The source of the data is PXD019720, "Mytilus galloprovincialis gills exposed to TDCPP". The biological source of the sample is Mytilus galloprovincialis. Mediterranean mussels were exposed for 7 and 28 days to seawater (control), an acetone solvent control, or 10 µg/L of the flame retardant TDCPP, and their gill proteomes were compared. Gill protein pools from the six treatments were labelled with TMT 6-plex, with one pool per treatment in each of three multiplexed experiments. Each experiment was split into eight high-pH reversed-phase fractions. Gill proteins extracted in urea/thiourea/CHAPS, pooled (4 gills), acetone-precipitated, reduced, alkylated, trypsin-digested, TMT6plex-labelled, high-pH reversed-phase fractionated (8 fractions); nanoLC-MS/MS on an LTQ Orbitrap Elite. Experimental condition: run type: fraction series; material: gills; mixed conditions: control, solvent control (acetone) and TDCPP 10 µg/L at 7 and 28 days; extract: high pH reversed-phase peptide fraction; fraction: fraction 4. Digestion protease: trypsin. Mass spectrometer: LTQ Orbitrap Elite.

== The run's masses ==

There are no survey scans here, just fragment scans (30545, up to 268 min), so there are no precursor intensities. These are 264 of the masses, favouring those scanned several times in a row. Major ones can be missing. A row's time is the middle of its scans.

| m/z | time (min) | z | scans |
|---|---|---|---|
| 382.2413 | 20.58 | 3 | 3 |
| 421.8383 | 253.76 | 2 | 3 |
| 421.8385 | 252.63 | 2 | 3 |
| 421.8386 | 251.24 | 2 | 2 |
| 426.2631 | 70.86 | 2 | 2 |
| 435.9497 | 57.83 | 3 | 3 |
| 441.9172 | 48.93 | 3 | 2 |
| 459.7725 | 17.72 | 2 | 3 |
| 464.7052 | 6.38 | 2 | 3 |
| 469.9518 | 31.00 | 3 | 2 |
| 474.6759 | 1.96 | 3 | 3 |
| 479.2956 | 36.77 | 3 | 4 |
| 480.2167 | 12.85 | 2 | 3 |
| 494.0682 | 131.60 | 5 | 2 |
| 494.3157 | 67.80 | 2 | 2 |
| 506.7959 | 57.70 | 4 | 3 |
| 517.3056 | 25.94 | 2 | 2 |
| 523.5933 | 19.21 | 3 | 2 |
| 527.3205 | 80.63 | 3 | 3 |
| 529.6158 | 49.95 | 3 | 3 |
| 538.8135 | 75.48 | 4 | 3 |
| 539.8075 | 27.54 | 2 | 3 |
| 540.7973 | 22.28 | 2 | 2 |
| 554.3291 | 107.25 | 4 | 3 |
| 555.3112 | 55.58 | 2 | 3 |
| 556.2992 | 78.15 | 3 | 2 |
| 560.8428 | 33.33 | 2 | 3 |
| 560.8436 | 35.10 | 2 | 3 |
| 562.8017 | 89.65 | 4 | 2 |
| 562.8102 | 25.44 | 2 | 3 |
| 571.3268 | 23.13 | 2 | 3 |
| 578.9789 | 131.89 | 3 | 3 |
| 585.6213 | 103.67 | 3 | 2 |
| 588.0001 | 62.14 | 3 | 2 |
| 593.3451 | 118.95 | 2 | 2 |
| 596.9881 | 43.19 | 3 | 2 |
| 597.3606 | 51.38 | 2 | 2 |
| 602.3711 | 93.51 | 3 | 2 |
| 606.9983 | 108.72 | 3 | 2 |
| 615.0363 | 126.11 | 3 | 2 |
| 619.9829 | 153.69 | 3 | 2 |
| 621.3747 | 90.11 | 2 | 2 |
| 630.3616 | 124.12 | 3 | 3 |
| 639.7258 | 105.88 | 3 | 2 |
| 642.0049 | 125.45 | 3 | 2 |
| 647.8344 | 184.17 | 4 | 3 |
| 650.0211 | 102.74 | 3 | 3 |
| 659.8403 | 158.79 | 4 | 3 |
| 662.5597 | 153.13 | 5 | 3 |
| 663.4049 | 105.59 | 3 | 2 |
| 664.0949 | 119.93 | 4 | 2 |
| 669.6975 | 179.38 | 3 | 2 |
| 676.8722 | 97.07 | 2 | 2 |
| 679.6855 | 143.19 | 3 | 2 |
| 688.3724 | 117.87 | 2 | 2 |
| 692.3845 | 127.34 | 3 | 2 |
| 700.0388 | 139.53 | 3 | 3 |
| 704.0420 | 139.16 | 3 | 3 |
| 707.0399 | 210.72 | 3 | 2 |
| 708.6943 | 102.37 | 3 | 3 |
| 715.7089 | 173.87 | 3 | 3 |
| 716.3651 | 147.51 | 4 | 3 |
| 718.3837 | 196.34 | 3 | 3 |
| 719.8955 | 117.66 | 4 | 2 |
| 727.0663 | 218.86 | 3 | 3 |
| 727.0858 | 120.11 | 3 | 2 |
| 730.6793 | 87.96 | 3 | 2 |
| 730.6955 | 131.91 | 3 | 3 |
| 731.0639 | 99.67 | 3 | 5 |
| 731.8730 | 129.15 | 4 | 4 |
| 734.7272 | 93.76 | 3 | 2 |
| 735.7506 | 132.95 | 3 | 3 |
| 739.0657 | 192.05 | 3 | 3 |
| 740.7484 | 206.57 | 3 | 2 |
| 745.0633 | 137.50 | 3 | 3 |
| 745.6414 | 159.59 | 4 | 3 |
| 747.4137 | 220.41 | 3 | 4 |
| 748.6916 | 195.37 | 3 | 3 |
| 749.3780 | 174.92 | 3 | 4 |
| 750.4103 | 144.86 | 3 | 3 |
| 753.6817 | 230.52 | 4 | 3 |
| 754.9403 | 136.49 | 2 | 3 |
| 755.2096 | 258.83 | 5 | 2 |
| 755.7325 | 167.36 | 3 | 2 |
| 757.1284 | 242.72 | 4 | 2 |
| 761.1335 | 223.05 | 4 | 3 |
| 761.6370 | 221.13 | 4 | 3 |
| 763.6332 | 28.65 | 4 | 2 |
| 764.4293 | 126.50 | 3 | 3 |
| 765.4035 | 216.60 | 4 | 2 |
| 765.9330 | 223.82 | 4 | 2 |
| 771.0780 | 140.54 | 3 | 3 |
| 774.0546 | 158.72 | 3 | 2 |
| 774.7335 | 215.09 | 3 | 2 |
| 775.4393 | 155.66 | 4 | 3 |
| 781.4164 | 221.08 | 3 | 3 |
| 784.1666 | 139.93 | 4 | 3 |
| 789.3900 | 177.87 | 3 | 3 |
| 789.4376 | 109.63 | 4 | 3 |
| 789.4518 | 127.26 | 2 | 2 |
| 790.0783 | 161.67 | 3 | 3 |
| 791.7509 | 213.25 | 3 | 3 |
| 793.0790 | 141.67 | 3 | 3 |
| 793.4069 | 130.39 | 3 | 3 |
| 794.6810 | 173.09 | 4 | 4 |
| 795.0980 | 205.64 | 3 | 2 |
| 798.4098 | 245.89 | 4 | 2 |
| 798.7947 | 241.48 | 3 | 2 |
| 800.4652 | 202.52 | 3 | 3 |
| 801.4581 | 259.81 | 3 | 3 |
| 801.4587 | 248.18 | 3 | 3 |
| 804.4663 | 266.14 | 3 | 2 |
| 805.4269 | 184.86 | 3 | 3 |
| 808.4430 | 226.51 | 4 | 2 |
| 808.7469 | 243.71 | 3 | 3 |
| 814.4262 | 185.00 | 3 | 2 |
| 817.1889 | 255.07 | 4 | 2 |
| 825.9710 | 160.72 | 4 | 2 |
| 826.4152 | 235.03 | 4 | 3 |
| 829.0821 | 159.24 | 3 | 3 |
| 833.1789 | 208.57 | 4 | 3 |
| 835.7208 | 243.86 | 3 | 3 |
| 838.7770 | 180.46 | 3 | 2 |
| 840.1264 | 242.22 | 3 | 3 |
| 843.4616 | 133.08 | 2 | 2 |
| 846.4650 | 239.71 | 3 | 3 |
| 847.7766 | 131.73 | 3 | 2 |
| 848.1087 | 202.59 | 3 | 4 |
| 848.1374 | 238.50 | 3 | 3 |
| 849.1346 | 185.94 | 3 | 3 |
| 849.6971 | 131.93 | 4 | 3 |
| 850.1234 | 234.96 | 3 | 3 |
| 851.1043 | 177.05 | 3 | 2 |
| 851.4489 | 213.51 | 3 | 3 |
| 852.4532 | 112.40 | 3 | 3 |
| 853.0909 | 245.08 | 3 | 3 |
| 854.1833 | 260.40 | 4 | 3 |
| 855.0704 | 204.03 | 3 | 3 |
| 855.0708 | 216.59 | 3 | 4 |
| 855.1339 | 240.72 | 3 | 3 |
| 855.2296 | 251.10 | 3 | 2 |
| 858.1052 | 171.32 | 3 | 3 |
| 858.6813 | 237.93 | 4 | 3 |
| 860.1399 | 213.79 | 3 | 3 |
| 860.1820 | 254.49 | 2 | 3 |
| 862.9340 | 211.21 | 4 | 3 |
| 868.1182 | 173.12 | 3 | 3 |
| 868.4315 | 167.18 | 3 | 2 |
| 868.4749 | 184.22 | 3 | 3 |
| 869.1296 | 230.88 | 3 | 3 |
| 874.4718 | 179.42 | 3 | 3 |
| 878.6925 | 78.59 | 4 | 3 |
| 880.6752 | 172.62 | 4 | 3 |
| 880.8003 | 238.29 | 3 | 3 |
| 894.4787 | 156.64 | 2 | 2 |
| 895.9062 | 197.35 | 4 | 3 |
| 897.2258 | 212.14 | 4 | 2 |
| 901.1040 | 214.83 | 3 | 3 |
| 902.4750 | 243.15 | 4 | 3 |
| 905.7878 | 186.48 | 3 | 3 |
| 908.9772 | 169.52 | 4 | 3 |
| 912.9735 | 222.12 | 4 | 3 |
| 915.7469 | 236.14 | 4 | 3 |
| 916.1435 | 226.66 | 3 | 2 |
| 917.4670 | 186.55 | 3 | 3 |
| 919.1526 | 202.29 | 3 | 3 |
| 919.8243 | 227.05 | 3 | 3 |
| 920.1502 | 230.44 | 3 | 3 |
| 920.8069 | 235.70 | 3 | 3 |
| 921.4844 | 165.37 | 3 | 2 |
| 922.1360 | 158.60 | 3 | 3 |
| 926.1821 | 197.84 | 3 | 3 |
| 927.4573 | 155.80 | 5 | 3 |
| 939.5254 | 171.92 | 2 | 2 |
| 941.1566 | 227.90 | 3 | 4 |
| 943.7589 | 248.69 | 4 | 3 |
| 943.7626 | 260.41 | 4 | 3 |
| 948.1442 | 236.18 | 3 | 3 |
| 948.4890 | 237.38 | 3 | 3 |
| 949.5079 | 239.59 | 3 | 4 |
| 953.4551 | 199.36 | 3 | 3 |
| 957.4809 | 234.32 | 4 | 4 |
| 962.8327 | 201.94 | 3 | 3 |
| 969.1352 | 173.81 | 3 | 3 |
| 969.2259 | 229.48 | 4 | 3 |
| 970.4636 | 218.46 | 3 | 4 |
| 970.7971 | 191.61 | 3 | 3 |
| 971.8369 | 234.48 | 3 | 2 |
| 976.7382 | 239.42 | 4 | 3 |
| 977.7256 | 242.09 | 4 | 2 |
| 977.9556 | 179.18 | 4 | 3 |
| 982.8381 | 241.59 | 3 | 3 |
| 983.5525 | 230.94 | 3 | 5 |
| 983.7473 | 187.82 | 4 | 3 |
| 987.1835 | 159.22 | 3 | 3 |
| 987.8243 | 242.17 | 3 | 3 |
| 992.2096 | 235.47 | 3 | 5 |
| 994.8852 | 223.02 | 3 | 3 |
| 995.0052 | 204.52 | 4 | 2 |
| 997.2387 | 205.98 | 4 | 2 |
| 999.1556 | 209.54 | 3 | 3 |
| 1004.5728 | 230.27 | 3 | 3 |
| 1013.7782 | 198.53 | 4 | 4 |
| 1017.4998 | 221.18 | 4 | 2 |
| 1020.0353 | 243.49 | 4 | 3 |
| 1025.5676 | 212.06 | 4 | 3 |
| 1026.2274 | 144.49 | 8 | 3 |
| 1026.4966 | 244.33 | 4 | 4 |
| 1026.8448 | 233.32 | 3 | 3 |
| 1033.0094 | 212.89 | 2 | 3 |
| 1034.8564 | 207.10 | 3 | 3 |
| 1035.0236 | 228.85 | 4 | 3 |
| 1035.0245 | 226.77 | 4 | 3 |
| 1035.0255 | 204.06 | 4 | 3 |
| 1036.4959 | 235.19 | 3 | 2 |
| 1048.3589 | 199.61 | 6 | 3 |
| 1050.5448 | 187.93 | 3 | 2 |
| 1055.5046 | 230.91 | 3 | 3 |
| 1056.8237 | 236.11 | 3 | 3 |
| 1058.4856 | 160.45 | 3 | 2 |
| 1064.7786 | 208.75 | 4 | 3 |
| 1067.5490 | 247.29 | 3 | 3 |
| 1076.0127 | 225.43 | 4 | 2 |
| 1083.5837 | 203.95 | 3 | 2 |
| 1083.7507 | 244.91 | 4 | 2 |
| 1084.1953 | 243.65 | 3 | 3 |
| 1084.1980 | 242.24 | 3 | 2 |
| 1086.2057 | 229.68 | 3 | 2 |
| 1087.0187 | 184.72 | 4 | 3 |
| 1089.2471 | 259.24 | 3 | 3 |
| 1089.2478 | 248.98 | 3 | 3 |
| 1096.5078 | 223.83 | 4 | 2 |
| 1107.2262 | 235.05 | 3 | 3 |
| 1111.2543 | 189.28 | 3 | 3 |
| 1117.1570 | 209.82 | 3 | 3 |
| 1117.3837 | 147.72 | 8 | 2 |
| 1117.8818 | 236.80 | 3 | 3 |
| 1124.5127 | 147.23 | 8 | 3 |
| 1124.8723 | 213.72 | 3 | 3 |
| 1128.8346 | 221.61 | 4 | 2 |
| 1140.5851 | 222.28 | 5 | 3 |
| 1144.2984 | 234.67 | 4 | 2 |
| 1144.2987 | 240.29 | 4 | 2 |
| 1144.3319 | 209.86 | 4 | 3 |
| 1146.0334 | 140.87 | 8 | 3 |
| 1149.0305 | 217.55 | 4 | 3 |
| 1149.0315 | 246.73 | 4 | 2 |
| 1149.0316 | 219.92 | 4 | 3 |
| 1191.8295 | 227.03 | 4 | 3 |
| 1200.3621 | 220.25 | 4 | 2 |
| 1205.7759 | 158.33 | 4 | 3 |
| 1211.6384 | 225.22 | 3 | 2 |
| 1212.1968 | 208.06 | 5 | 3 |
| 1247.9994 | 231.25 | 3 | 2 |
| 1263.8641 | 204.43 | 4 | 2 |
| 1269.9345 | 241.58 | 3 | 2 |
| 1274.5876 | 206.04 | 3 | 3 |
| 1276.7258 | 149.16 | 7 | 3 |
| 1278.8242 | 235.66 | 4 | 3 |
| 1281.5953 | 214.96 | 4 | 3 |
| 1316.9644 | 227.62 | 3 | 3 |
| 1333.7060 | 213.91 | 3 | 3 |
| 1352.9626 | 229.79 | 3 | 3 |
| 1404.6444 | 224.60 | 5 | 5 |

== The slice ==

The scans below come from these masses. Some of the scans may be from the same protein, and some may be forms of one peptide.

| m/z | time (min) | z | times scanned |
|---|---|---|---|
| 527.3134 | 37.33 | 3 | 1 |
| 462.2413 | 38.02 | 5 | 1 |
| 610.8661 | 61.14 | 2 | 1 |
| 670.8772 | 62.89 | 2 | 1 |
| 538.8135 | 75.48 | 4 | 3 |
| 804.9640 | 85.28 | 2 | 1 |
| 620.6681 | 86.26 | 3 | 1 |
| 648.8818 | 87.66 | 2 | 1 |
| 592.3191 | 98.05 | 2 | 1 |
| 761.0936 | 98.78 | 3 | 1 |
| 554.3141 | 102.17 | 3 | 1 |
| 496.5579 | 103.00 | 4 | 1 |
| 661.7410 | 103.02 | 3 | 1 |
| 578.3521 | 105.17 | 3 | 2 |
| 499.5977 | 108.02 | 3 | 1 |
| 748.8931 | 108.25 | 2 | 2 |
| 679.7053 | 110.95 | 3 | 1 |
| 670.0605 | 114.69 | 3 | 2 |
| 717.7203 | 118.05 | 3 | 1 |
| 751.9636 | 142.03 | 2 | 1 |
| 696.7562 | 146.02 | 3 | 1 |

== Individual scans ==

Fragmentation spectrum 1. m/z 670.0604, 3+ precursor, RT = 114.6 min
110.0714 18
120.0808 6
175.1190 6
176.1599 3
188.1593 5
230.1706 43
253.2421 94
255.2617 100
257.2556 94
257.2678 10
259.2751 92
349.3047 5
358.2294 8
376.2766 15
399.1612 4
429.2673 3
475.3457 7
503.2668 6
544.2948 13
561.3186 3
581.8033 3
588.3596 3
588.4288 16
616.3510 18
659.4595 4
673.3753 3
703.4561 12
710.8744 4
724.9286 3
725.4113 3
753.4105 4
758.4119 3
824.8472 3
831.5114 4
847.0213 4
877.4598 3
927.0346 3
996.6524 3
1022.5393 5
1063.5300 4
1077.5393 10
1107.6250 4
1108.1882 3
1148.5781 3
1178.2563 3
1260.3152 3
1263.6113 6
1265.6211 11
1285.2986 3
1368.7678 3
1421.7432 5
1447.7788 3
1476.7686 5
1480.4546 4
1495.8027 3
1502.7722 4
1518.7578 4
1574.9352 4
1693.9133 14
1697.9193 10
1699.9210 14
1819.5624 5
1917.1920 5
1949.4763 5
Candidate sequences:
1) [TMT6plex]-QADK[TMT6plex]EFQDLVK[TMT6plex] [fairly high]
From: Nesprin-1 (MGAL_10B088968, A0A8B6F2T3)
Peak labels:
m/z 230.17: whole tag
m/z 588.43: y3
m/z 376.28: y1
m/z 544.29: b3
m/z 703.46: y4
m/z 358.23: b1
m/z 475.35: y2
m/z 120.08: imm F
m/z 831.51: y5
m/z 1107.63: y7
m/z 710.87: b8^2+
m/z 429.27: b2
m/z 758.41: b9-H2O^2+

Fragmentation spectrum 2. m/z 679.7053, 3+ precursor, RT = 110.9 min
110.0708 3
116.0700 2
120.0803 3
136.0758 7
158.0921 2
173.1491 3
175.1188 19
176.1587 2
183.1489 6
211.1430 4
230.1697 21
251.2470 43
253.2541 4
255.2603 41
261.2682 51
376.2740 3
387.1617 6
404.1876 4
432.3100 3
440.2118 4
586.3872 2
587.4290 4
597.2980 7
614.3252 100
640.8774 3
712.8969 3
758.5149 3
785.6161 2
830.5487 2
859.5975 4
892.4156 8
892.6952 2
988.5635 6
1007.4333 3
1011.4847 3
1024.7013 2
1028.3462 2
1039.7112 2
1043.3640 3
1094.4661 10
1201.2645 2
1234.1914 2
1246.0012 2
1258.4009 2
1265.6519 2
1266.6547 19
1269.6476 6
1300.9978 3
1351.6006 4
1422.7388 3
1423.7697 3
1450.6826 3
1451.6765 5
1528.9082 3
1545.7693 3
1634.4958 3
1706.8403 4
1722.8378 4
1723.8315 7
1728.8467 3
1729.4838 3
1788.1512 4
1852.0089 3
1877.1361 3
Candidate sequences:
1) [TMT6plex]-K[TMT6plex]VGSISDYDPINDR [high]
From: Uncharacterized protein (MGAL_10B004626, A0A8B6GXC9)
Peak labels:
m/z 614.33: y5
m/z 230.17: whole tag
m/z 175.12: y1
m/z 1094.47: y9
m/z 892.42: y7
m/z 597.30: y5-NH3
m/z 136.08: imm Y
m/z 387.16: y3-NH3
m/z 1451.68: y13 13C
m/z 440.21: int. DPIN
m/z 1351.60: y12
m/z 404.19: y3
m/z 587.43: b1
m/z 1450.68: y13
m/z 1007.43: y8
m/z 1423.77: b9
m/z 830.55: b4
m/z 158.09: y1-NH3

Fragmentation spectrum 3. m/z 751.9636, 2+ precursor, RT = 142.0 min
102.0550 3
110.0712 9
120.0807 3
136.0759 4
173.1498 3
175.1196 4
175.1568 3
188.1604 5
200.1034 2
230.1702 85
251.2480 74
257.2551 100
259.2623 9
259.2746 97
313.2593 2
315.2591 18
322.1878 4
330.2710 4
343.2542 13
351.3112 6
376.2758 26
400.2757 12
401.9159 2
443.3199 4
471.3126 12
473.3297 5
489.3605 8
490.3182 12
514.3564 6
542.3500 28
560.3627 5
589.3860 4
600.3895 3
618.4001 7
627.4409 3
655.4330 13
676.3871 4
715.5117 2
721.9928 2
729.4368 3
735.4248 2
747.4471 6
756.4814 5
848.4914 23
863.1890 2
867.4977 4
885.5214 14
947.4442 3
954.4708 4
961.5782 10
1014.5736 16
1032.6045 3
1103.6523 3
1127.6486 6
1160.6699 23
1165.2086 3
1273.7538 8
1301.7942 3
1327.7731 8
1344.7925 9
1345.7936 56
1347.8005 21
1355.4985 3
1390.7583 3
Candidate sequences:
1) [TMT6plex]-IGAAITEELK[TMT6plex] [high]
From: Nucleolar protein 56 (AM593_02179, A0A3L5TU74)
Peak labels:
m/z 230.17: whole tag
m/z 542.35: b4
m/z 376.28: y1
m/z 848.49: y5
m/z 1160.67: y9
m/z 315.26: a1
m/z 1014.57: b8
m/z 885.52: b7
m/z 343.25: b1
m/z 655.43: b5
m/z 471.31: b3
m/z 400.28: b2
m/z 961.58: y6
m/z 489.36: y2
m/z 618.40: y3
m/z 747.45: y4
m/z 514.36: a4
m/z 1127.65: b9
m/z 756.48: b6
m/z 443.32: a3
m/z 627.44: a5
m/z 102.06: imm E
m/z 729.44: y4-H2O
m/z 1103.65: y8
m/z 1032.60: y7
m/z 600.39: y3-H2O
m/z 200.10: int. GAA

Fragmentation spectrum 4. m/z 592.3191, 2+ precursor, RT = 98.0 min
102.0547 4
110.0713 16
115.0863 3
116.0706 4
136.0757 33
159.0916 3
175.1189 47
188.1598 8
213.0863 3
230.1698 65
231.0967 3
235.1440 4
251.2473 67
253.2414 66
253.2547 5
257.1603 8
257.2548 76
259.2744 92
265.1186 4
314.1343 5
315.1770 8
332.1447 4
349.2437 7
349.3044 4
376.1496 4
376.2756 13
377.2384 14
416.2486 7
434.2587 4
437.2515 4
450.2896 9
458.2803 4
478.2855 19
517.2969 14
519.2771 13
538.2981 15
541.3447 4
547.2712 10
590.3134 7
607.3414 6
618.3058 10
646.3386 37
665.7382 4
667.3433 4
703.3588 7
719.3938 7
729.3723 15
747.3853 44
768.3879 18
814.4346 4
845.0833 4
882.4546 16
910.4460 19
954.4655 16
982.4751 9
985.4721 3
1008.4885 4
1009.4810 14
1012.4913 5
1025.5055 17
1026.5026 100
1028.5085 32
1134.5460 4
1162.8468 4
Candidate sequences:
1) [TMT6plex]-WTETYVR [high]
From: Eukaryotic translation initiation factor 3 subunit B (MGAL_10B008945, A0A8B6GEQ8)
Peak labels:
m/z 230.17: whole tag
m/z 175.12: y1
m/z 747.39: b4
m/z 646.34: b3
m/z 136.08: imm Y
m/z 910.45: b5
m/z 768.39: y6
m/z 882.45: a5
m/z 538.30: y4
m/z 729.37: b4-H2O
m/z 517.30: b2
m/z 257.16: y2-NH3
m/z 719.39: a4
m/z 416.25: b1
m/z 314.13: int. TET-H2O
m/z 332.14: int. TET
m/z 102.05: imm E
m/z 437.25: y3
m/z 667.34: y5
m/z 159.09: imm W

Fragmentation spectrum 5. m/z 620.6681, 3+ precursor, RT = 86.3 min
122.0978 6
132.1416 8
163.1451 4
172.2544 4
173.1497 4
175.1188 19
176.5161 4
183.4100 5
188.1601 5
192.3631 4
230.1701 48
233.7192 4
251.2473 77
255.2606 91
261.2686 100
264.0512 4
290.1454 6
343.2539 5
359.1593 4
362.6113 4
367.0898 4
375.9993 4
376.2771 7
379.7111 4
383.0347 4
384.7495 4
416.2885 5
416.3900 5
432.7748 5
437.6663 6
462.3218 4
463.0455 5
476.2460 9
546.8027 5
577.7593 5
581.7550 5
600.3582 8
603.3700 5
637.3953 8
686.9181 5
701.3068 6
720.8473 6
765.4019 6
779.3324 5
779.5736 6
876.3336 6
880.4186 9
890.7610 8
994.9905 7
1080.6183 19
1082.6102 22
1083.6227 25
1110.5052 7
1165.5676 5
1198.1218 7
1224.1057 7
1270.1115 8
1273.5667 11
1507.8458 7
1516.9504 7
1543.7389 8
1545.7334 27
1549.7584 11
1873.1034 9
Candidate sequences:
1) [TMT6plex]-K[TMT6plex]YTEQFESVDR [fairly high]
From: Eukaryotic translation initiation factor 3 subunit B (MGAL_10B008945, A0A8B6GEQ8)
Peak labels:
m/z 230.17: whole tag
m/z 175.12: y1
m/z 1273.57: y10
m/z 880.42: y7
m/z 476.25: y4
m/z 1110.51: y9
m/z 290.15: y2

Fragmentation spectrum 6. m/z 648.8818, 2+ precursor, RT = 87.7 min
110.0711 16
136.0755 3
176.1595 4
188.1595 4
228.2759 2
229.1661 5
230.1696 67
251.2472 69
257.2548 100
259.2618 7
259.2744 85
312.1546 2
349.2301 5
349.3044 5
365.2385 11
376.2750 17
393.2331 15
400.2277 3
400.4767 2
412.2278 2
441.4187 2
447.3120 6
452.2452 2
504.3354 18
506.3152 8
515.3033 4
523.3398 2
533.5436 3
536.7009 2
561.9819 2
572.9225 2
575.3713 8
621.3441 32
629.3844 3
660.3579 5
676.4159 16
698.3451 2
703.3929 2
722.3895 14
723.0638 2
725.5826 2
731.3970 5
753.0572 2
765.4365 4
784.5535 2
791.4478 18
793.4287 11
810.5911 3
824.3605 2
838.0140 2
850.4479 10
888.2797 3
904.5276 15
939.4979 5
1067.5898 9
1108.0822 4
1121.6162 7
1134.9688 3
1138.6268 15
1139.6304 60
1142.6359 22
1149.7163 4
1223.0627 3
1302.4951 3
Candidate sequences:
1) [TMT6plex]-YLDTAGAK[TMT6plex] [high]
From: W2 domain-containing protein (MGAL_10B054127, A0A8B6D9H8)
Peak labels:
m/z 230.17: whole tag
m/z 621.34: b3
m/z 791.45: y6
m/z 504.34: y3
m/z 376.28: y1
m/z 676.42: y5
m/z 393.23: b1
m/z 904.53: y7
m/z 722.39: b4
m/z 365.24: a1
m/z 793.43: b5
m/z 850.45: b6
m/z 575.37: y4
m/z 506.32: b2
m/z 447.31: y2
m/z 765.44: a5
m/z 136.08: imm Y

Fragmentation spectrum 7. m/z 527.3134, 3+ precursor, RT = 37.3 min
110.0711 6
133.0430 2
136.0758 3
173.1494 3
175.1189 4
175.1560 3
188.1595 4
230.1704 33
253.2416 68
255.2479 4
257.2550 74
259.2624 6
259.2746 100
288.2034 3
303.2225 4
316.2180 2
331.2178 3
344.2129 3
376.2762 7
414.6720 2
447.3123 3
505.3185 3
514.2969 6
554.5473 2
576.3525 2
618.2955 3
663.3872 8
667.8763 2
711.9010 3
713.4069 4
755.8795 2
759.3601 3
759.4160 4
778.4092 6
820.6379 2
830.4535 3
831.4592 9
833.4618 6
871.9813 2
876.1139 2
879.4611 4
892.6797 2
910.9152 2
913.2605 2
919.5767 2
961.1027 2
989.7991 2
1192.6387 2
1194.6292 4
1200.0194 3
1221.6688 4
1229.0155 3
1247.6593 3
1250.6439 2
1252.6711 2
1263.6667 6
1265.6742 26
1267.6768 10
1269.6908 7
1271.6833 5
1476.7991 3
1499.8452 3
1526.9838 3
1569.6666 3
Candidate sequences:
1) [TMT6plex]-NK[TMT6plex]TDSAEK[TMT6plex] [fairly high]
From: Uncharacterized protein (MGAL_10B014470, A0A8B6FYI0)
Peak labels:
m/z 230.17: whole tag
m/z 663.39: y4
m/z 376.28: y1
m/z 778.41: y5
m/z 879.46: y6
m/z 505.32: y2
m/z 344.21: b1
m/z 316.22: a1
m/z 576.35: y3

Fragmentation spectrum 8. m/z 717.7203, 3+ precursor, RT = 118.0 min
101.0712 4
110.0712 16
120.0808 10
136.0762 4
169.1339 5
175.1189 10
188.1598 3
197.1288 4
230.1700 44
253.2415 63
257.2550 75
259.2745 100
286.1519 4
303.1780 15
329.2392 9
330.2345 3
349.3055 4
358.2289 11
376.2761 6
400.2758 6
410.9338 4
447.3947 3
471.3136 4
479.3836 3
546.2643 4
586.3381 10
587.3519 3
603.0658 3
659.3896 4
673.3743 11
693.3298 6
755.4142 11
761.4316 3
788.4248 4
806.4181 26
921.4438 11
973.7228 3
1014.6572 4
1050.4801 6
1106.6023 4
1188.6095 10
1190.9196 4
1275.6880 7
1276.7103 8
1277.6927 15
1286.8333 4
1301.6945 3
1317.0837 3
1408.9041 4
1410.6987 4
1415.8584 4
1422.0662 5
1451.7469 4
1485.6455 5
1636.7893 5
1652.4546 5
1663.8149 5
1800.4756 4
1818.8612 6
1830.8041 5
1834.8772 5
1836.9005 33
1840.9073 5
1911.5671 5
Candidate sequences:
1) [TMT6plex]-QLDSAK[TMT6plex]EDLFNEQR [high]
From: Uncharacterized protein (MGAL_10B026829, A0A8B6HMS4)
Peak labels:
m/z 230.17: whole tag
m/z 806.42: y6
m/z 303.18: y2
m/z 673.37: b4
m/z 358.23: b1
m/z 921.44: y7
m/z 120.08: imm F
m/z 175.12: y1
m/z 586.34: b3
m/z 693.33: y5
m/z 1050.48: y8
m/z 1663.81: y12-NH3
m/z 286.15: y2-NH3
m/z 546.26: y4
m/z 471.31: b2
m/z 101.07: imm Q
m/z 330.23: a1

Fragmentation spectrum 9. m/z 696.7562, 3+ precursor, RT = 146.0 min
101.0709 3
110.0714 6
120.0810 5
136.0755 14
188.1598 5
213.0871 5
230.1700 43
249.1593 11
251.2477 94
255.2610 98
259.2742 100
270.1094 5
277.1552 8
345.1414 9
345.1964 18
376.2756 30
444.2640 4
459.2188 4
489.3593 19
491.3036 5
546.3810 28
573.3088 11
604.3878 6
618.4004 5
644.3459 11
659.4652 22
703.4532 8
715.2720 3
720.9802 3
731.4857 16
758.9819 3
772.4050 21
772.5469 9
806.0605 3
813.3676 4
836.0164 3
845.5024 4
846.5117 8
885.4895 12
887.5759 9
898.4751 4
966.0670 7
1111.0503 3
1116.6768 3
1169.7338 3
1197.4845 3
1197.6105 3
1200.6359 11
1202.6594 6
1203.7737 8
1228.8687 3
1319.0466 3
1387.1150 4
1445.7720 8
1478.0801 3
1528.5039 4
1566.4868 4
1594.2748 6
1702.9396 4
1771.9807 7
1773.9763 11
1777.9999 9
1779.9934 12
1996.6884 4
Candidate sequences:
1) [TMT6plex]-DVEAQIK[TMT6plex]DLELK[TMT6plex] [high]
From: Nesprin-1 (MGAL_10B088968, A0A8B6F2T3)
Peak labels:
m/z 230.17: whole tag
m/z 376.28: y1
m/z 772.41: b5
m/z 489.36: y2
m/z 345.20: b1
m/z 731.49: y4
m/z 885.49: b6
m/z 573.31: b3
m/z 644.35: b4
m/z 1203.77: y6
m/z 846.51: y5
m/z 618.40: y3
m/z 444.26: b2
m/z 101.07: imm Q

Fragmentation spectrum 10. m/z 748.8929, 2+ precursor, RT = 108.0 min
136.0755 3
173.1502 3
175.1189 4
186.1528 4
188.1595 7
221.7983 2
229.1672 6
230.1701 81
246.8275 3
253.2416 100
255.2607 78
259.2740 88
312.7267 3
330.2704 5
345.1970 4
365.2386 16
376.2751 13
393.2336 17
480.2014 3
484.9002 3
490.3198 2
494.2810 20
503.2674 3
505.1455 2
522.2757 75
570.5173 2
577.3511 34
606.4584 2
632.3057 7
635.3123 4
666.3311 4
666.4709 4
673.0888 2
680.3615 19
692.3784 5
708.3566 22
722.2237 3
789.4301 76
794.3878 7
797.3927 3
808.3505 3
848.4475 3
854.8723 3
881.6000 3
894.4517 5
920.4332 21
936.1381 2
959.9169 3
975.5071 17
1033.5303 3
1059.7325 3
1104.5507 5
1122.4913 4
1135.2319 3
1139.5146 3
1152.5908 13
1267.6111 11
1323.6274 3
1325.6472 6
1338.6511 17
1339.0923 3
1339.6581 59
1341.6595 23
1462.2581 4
Candidate sequences:
1) [TMT6plex]-YEWPDSNK[TMT6plex] [high]
From: Uncharacterized protein (MGAL_10B075731, A0A8B6HFP0)
Peak labels:
m/z 230.17: whole tag
m/z 789.43: y5
m/z 522.28: b2
m/z 577.35: y3
m/z 708.36: b3
m/z 920.43: b5
m/z 494.28: a2
m/z 680.36: a3
m/z 975.51: y6
m/z 393.23: b1
m/z 365.24: a1
m/z 376.28: y1
m/z 692.38: y4
m/z 1104.55: y7
m/z 136.08: imm Y
m/z 490.32: y2

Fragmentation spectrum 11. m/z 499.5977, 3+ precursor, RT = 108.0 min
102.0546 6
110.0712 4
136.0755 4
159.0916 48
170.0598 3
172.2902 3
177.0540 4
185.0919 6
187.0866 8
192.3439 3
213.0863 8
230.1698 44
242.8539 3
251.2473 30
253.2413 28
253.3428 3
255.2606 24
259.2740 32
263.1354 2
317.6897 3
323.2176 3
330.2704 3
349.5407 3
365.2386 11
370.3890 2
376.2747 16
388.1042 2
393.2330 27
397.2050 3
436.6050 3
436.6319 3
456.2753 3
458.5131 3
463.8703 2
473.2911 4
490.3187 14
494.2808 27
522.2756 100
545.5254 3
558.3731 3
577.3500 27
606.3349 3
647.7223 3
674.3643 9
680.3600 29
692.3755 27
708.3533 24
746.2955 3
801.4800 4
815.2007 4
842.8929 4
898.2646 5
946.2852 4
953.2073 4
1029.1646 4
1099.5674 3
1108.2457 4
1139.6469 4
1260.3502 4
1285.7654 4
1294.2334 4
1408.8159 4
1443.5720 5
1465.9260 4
Same neutral mass as scan 10, in a different charge state and at about the same time. Shared peaks include that scan's b1, b2, b3, y1, y2, y3 and y4.
Candidate sequences:
1) [TMT6plex]-YEWPDSNK[TMT6plex] [high]
From: Uncharacterized protein (MGAL_10B075731, A0A8B6HFP0)
Peak labels:
m/z 522.28: b2
m/z 159.09: imm W
m/z 230.17: whole tag
m/z 680.36: a3
m/z 692.38: y4
m/z 393.23: b1
m/z 494.28: a2
m/z 577.35: y3
m/z 708.35: b3
m/z 376.27: y1
m/z 490.32: y2
m/z 365.24: a1
m/z 674.36: y4-H2O
m/z 213.09: int. PD
m/z 185.09: int. PD-CO
m/z 102.05: imm E
m/z 473.29: y2-NH3
m/z 136.08: imm Y

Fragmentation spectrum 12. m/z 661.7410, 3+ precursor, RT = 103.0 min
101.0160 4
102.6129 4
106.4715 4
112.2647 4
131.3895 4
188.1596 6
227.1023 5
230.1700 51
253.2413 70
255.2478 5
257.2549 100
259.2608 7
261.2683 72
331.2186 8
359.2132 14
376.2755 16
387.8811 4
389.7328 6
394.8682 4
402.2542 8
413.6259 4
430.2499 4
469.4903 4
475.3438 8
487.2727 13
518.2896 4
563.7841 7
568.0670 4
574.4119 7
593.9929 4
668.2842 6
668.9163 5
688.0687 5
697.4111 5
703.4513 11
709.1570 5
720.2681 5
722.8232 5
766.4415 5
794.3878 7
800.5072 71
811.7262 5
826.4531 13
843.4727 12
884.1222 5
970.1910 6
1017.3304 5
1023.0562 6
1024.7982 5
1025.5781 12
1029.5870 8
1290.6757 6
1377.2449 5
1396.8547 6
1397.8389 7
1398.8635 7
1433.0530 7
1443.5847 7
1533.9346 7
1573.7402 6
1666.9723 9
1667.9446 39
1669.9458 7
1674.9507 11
Candidate sequences:
1) [TMT6plex]-EAGPLEK[TMT6plex]PEVVK[TMT6plex] [high]
From: 40S ribosomal protein S15 (MGAL_10B062415, A0A8B6H0Q4)
Peak labels:
m/z 800.51: y5
m/z 230.17: whole tag
m/z 376.28: y1
m/z 359.21: b1
m/z 487.27: b3
m/z 826.45: b6
m/z 703.45: y4
m/z 475.34: y2
m/z 402.25: a2
m/z 331.22: a1
m/z 574.41: y3
m/z 697.41: b5
m/z 430.25: b2

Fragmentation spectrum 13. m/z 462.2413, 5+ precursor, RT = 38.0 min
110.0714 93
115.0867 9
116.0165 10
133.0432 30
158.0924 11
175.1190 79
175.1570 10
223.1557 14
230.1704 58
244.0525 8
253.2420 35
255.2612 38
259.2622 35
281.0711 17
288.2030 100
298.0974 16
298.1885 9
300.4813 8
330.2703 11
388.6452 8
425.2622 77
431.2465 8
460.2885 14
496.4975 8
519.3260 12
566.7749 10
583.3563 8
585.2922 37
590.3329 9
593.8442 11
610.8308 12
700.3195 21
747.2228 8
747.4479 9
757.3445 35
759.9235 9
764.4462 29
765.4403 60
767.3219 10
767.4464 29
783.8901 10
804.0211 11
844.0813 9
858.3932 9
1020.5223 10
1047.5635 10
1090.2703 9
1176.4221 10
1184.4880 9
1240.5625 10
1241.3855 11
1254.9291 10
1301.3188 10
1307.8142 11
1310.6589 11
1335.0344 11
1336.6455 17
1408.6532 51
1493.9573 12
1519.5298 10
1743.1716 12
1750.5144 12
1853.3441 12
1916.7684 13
Candidate sequences: none found

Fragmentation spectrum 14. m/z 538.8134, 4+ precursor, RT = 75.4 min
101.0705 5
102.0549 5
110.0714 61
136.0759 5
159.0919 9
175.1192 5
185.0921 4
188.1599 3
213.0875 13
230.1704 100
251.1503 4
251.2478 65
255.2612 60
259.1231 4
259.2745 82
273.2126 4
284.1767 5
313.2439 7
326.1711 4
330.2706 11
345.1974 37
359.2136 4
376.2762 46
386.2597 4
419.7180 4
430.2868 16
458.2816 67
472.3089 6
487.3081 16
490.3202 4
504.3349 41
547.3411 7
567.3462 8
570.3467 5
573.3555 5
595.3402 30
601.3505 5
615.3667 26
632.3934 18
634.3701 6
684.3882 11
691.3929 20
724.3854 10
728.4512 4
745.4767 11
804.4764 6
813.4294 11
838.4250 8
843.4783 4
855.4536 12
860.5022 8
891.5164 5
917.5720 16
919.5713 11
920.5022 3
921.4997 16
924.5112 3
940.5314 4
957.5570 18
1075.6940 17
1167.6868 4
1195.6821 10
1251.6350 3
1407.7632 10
Candidate sequences:
1) [TMT6plex]-DLHENK[TMT6plex]PDLQQK[TMT6plex] [high]
From: Nesprin-1 (MGAL_10B088968, A0A8B6F2T3)
Peak labels:
m/z 230.17: whole tag
m/z 458.28: b2
m/z 110.07: imm H
m/z 376.28: y1
m/z 504.33: y2
m/z 345.20: b1
m/z 595.34: b3
m/z 615.37: y3-NH3
m/z 957.56: y6
m/z 632.39: y3
m/z 430.29: a2
m/z 487.31: y2-NH3
m/z 213.09: int. PD
m/z 745.48: y4
m/z 684.39: int. NK[TMT6plex]PD
m/z 1195.68: b6
m/z 724.39: b4
m/z 1407.76: b8
m/z 838.43: b5
m/z 567.35: a3
m/z 860.50: y5
m/z 472.31: int. NK[TMT6plex]
m/z 101.07: imm Q
m/z 102.05: imm E
m/z 601.35: int. ENK[TMT6plex]
m/z 570.35: int. K[TMT6plex]PD
m/z 843.48: y5-NH3
m/z 1167.69: a6
m/z 940.53: y6-NH3
m/z 185.09: int. PD-CO
m/z 419.72: b5^2+
m/z 251.15: int. LH
m/z 728.45: y4-NH3
m/z 326.17: int. PDL

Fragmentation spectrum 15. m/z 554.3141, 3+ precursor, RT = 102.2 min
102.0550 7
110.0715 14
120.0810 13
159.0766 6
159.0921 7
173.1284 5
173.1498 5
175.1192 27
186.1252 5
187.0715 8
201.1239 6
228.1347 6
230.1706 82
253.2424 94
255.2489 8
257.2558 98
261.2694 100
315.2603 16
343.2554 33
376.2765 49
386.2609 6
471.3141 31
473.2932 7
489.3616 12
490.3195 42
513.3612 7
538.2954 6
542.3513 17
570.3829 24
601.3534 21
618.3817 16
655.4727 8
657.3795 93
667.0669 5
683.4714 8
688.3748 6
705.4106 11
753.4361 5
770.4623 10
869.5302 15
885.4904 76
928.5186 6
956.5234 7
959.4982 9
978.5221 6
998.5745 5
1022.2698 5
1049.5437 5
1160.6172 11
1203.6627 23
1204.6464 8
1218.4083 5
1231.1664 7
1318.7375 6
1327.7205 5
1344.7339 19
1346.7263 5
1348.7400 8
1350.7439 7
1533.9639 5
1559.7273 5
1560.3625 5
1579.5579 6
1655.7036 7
Candidate sequences:
1) [TMT6plex]-LQADLDASQNK[TMT6plex] [high]
From: Golgi integral membrane protein 4 (MGAL_10B053528, A0A8B6G398)
Peak labels:
m/z 657.38: b4
m/z 230.17: whole tag
m/z 885.49: b6
m/z 376.28: y1
m/z 490.32: y2
m/z 343.26: b1
m/z 471.31: b2
m/z 601.35: y3-NH3
m/z 542.35: b3
m/z 618.38: y3
m/z 315.26: a1
m/z 705.41: y4
m/z 770.46: b5
m/z 956.52: b7
m/z 473.29: y2-NH3
m/z 753.44: b5-NH3

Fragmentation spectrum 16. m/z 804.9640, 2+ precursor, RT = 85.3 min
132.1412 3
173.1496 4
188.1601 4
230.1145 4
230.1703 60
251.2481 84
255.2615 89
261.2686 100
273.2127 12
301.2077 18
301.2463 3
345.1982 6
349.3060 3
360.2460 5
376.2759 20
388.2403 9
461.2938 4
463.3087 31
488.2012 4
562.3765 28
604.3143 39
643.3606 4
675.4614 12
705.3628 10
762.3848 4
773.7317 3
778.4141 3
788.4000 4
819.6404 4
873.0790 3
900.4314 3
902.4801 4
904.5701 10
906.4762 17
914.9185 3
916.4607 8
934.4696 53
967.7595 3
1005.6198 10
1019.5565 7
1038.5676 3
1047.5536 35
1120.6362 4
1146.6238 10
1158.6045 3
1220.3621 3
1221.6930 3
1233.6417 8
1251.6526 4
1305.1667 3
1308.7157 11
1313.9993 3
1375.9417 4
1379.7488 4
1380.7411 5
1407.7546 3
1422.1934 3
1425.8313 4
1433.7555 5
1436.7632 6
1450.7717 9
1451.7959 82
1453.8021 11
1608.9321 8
Candidate sequences:
1) [TMT6plex]-ASTDTTQIVSK[TMT6plex] [high]
From: Nesprin-1 (MGAL_10B088968, A0A8B6F2T3)
Peak labels:
m/z 230.17: whole tag
m/z 934.47: b7
m/z 604.31: b4
m/z 1047.55: b8
m/z 463.31: y2
m/z 562.38: y3
m/z 376.28: y1
m/z 301.21: b1
m/z 906.48: a7
m/z 675.46: y4
m/z 273.21: a1
m/z 1308.72: y10
m/z 1005.62: y7
m/z 904.57: y6
m/z 1146.62: b9
m/z 705.36: b5
m/z 388.24: b2
m/z 1608.93: parent
m/z 916.46: b7-H2O
m/z 1019.56: a8
m/z 360.25: a2
m/z 1120.64: y8
m/z 788.40: b6-H2O
m/z 461.29: a3
m/z 1221.69: y9

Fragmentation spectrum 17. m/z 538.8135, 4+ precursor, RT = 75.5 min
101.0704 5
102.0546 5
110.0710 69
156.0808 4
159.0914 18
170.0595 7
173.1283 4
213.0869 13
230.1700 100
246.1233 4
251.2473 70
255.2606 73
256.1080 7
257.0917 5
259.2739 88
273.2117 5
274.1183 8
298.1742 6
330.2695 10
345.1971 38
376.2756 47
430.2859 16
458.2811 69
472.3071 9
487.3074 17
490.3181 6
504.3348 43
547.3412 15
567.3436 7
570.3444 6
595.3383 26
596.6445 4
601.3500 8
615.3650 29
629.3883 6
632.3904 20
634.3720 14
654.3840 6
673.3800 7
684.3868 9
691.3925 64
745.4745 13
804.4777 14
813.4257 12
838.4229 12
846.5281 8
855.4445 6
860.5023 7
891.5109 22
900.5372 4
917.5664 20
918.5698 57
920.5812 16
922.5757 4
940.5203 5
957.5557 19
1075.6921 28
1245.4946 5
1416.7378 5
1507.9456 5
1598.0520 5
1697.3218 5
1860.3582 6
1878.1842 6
The same precursor as scan 14 and at about the same time. The peaks in common include scan 14's b3, b5, y1, y2, y3, y4, y5 and y6.
Candidate sequences:
1) [TMT6plex]-DLHENK[TMT6plex]PDLQQK[TMT6plex] [high]
From: Nesprin-1 (MGAL_10B088968, A0A8B6F2T3)
Peak labels:
m/z 230.17: whole tag
m/z 110.07: imm H
m/z 458.28: b2
m/z 376.28: y1
m/z 504.33: y2
m/z 345.20: b1
m/z 615.37: y3-NH3
m/z 595.34: b3
m/z 632.39: y3
m/z 957.56: y6
m/z 487.31: y2-NH3
m/z 430.29: a2
m/z 745.47: y4
m/z 838.42: b5
m/z 684.39: int. NK[TMT6plex]PD
m/z 601.35: int. ENK[TMT6plex]
m/z 860.50: y5
m/z 567.34: a3
m/z 570.34: int. K[TMT6plex]PD
m/z 298.17: b3^2+
m/z 101.07: imm Q
m/z 102.05: imm E
m/z 940.52: y6-NH3

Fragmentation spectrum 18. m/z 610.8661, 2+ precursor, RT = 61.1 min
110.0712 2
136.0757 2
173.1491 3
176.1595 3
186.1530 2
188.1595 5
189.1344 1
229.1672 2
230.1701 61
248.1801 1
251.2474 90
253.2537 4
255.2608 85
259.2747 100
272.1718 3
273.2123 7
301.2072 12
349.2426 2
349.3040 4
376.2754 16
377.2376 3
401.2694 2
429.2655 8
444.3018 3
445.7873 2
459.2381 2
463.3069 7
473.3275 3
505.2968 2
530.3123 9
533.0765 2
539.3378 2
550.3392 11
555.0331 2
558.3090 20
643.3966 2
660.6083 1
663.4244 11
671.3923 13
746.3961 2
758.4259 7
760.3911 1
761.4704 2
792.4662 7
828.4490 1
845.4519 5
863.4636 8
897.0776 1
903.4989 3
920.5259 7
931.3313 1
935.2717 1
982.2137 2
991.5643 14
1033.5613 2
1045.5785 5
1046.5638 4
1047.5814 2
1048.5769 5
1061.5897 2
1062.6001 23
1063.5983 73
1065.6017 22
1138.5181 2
Candidate sequences:
1) [TMT6plex]-AQELSSK[TMT6plex] [high]
From: Nesprin-1 (MGAL_10B088968, A0A8B6F2T3)
Peak labels:
m/z 230.17: whole tag
m/z 558.31: b3
m/z 376.28: y1
m/z 671.39: b4
m/z 301.21: b1
m/z 550.34: y3
m/z 663.42: y4
m/z 530.31: a3
m/z 429.27: b2
m/z 273.21: a1
m/z 758.43: b5
m/z 792.47: y5
m/z 463.31: y2
m/z 920.53: y6
m/z 845.45: b6
m/z 903.50: y6-NH3
m/z 643.40: a4
m/z 401.27: a2

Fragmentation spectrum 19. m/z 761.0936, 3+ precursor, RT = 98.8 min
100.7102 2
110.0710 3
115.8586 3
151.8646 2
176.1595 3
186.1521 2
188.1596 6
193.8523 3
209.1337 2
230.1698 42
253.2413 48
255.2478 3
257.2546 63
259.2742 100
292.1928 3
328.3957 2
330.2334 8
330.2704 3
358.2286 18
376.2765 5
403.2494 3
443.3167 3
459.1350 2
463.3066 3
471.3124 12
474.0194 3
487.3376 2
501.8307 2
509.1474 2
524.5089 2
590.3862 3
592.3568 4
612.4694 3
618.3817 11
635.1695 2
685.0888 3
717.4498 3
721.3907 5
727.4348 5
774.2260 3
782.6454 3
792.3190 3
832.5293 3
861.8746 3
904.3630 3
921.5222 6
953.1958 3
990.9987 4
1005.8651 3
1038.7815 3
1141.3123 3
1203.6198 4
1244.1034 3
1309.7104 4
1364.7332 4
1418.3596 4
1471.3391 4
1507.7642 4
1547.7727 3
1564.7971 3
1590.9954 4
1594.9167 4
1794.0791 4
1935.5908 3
Candidate sequences:
1) [TMT6plex]-QLFVQQDDK[TMT6plex]EESK[TMT6plex] [high]
From: VWFA domain-containing protein (MGAL_10B015620, A0A8B6D4Z7)
Peak labels:
m/z 230.17: whole tag
m/z 358.23: b1
m/z 471.31: b2
m/z 618.38: b3
m/z 330.23: a1
m/z 376.28: y1
m/z 721.39: y4
m/z 1203.62: b8
m/z 592.36: y3
m/z 443.32: a2
m/z 463.31: y2
m/z 717.45: b4
m/z 590.39: a3

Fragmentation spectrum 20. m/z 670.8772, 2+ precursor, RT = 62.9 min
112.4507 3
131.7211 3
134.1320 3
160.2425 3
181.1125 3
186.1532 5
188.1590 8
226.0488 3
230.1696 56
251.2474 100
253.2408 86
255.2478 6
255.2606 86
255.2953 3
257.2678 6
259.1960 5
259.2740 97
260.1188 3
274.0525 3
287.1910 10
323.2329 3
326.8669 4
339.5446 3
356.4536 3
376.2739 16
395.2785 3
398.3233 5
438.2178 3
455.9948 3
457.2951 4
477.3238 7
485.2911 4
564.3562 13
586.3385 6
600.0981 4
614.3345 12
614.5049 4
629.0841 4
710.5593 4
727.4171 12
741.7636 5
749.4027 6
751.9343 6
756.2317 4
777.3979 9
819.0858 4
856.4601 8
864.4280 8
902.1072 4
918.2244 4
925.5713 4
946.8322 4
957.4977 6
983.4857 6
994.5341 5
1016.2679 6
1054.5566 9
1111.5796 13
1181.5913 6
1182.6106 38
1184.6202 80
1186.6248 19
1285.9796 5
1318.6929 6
Candidate sequences:
1) [TMT6plex]-GPTEYSTK[TMT6plex] [fairly high]
From: Uncharacterized protein (MGAL_10B075731, A0A8B6HFP0)
Peak labels:
m/z 230.17: whole tag
m/z 376.27: y1
m/z 564.36: y3
m/z 614.33: b4
m/z 727.42: y4
m/z 287.19: b1
m/z 777.40: b5
m/z 1054.56: y7
m/z 864.43: b6
m/z 856.46: y5
m/z 477.32: y2
m/z 586.34: a4
m/z 957.50: y6
m/z 749.40: a5
m/z 259.20: a1
m/z 457.30: a3
m/z 485.29: b3

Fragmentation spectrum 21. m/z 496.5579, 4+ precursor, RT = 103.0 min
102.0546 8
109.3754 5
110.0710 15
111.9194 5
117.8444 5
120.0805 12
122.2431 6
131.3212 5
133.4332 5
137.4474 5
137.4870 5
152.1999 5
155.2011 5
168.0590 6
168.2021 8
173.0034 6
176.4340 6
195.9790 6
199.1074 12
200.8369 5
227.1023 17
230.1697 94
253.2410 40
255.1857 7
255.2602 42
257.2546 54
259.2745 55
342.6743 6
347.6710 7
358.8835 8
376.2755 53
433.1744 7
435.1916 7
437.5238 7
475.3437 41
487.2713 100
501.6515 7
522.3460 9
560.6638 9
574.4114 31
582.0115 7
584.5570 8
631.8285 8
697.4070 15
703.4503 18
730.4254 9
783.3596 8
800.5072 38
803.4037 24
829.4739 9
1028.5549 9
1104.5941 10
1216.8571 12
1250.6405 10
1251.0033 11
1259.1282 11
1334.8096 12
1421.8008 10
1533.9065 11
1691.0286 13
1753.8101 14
Same neutral mass as scan 12, at another charge and at about the same time. Shared peaks include scan 12's b3, b5, y1, y2, y3, y4 and y5.
Candidate sequences:
1) [TMT6plex]-EAGPLEK[TMT6plex]PEVVK[TMT6plex] [high]
From: 40S ribosomal protein S15 (MGAL_10B062415, A0A8B6H0Q4)
Peak labels:
m/z 487.27: b3
m/z 230.17: whole tag
m/z 376.28: y1
m/z 475.34: y2
m/z 800.51: y5
m/z 574.41: y3
m/z 703.45: y4
m/z 697.41: b5
m/z 102.05: imm E

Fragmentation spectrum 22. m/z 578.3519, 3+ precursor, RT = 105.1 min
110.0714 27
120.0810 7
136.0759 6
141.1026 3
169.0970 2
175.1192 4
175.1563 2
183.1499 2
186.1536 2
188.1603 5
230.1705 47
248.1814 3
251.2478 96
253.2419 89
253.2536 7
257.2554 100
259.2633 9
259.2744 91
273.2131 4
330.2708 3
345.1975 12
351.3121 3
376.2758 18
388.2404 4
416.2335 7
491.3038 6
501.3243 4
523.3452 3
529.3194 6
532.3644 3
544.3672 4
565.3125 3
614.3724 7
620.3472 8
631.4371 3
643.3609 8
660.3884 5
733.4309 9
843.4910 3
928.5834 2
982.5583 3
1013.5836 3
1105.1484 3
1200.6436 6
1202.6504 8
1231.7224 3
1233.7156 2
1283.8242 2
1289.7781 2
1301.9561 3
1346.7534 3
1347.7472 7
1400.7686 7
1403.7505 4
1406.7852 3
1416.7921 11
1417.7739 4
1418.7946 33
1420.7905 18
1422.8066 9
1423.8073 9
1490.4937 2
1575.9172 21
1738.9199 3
Candidate sequences:
1) [TMT6plex]-DALNK[TMT6plex]LEDK[TMT6plex] [fairly high]
From: Nesprin-1 (MGAL_10B088968, A0A8B6F2T3)
Peak labels:
m/z 230.17: whole tag
m/z 376.28: y1
m/z 345.20: b1
m/z 733.43: y4
m/z 620.35: y3
m/z 643.36: b4
m/z 416.23: b2
m/z 529.32: b3
m/z 491.30: y2
m/z 501.32: a3
m/z 388.24: a2

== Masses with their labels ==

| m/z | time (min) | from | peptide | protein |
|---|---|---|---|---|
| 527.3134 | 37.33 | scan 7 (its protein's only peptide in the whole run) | [TMT6plex]-NK[TMT6plex]TDSAEK[TMT6plex] | Uncharacterized protein (A0A8B6FYI0) (rests on one peptide) |
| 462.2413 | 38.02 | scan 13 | unknown | - |
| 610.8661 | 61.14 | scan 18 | [TMT6plex]-AQELSSK[TMT6plex] | Nesprin-1 (A0A8B6F2T3) |
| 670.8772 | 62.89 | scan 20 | [TMT6plex]-GPTEYSTK[TMT6plex] | Uncharacterized protein (A0A8B6HFP0) |
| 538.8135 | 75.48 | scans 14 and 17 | [TMT6plex]-DLHENK[TMT6plex]PDLQQK[TMT6plex] | Nesprin-1 (A0A8B6F2T3) |
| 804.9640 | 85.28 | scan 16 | [TMT6plex]-ASTDTTQIVSK[TMT6plex] | Nesprin-1 (A0A8B6F2T3) |
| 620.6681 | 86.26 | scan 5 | [TMT6plex]-K[TMT6plex]YTEQFESVDR | Eukaryotic translation initiation factor 3 subunit B (A0A8B6GEQ8) |
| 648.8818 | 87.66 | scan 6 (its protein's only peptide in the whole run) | [TMT6plex]-YLDTAGAK[TMT6plex] | W2 domain-containing protein (A0A8B6D9H8) (rests on one peptide) |
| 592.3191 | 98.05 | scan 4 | [TMT6plex]-WTETYVR | Eukaryotic translation initiation factor 3 subunit B (A0A8B6GEQ8) |
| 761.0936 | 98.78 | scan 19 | [TMT6plex]-QLFVQQDDK[TMT6plex]EESK[TMT6plex] | VWFA domain-containing protein (A0A8B6D4Z7) |
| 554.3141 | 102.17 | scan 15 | [TMT6plex]-LQADLDASQNK[TMT6plex] | Golgi integral membrane protein 4 (A0A8B6G398) |
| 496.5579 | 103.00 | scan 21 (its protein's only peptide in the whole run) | [TMT6plex]-EAGPLEK[TMT6plex]PEVVK[TMT6plex] | 40S ribosomal protein S15 (A0A8B6H0Q4) (rests on one peptide) |
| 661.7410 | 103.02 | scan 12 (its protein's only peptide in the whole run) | [TMT6plex]-EAGPLEK[TMT6plex]PEVVK[TMT6plex] | 40S ribosomal protein S15 (A0A8B6H0Q4) (rests on one peptide) |
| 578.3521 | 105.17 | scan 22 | [TMT6plex]-DALNK[TMT6plex]LEDK[TMT6plex] | Nesprin-1 (A0A8B6F2T3) |
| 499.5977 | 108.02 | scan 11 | [TMT6plex]-YEWPDSNK[TMT6plex] | Uncharacterized protein (A0A8B6HFP0) |
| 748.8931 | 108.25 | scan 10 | [TMT6plex]-YEWPDSNK[TMT6plex] | Uncharacterized protein (A0A8B6HFP0) |
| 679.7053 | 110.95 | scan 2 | [TMT6plex]-K[TMT6plex]VGSISDYDPINDR | Uncharacterized protein (A0A8B6GXC9) |
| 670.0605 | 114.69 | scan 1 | [TMT6plex]-QADK[TMT6plex]EFQDLVK[TMT6plex] | Nesprin-1 (A0A8B6F2T3) |
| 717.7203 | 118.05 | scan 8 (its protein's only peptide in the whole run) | [TMT6plex]-QLDSAK[TMT6plex]EDLFNEQR | Uncharacterized protein (A0A8B6HMS4) (rests on one peptide) |
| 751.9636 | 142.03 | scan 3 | [TMT6plex]-IGAAITEELK[TMT6plex] | Nucleolar protein 56 (A0A3L5TU74) |
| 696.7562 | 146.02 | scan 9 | [TMT6plex]-DVEAQIK[TMT6plex]DLELK[TMT6plex] | Nesprin-1 (A0A8B6F2T3) |

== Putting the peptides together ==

- Scans 1, 9, 14, 16, 17, 18 and 22: 6 peptides of Nesprin-1 (MGAL_10B088968, A0A8B6F2T3). These scans cover residues 148-158, 616-627, 2345-2351, 2357-2367, 2766-2774 and 2947-2958 of its 3531 residues.
- Scans 4 and 5: 2 peptides of Eukaryotic translation initiation factor 3 subunit B (MGAL_10B008945, A0A8B6GEQ8). These scans cover residues 215-221 and 610-620 of its 694 residues.
- Scans 10, 11 and 20: 2 peptides of Uncharacterized protein (MGAL_10B075731, A0A8B6HFP0). These scans cover residues 72-79 and 123-130 of its 139 residues.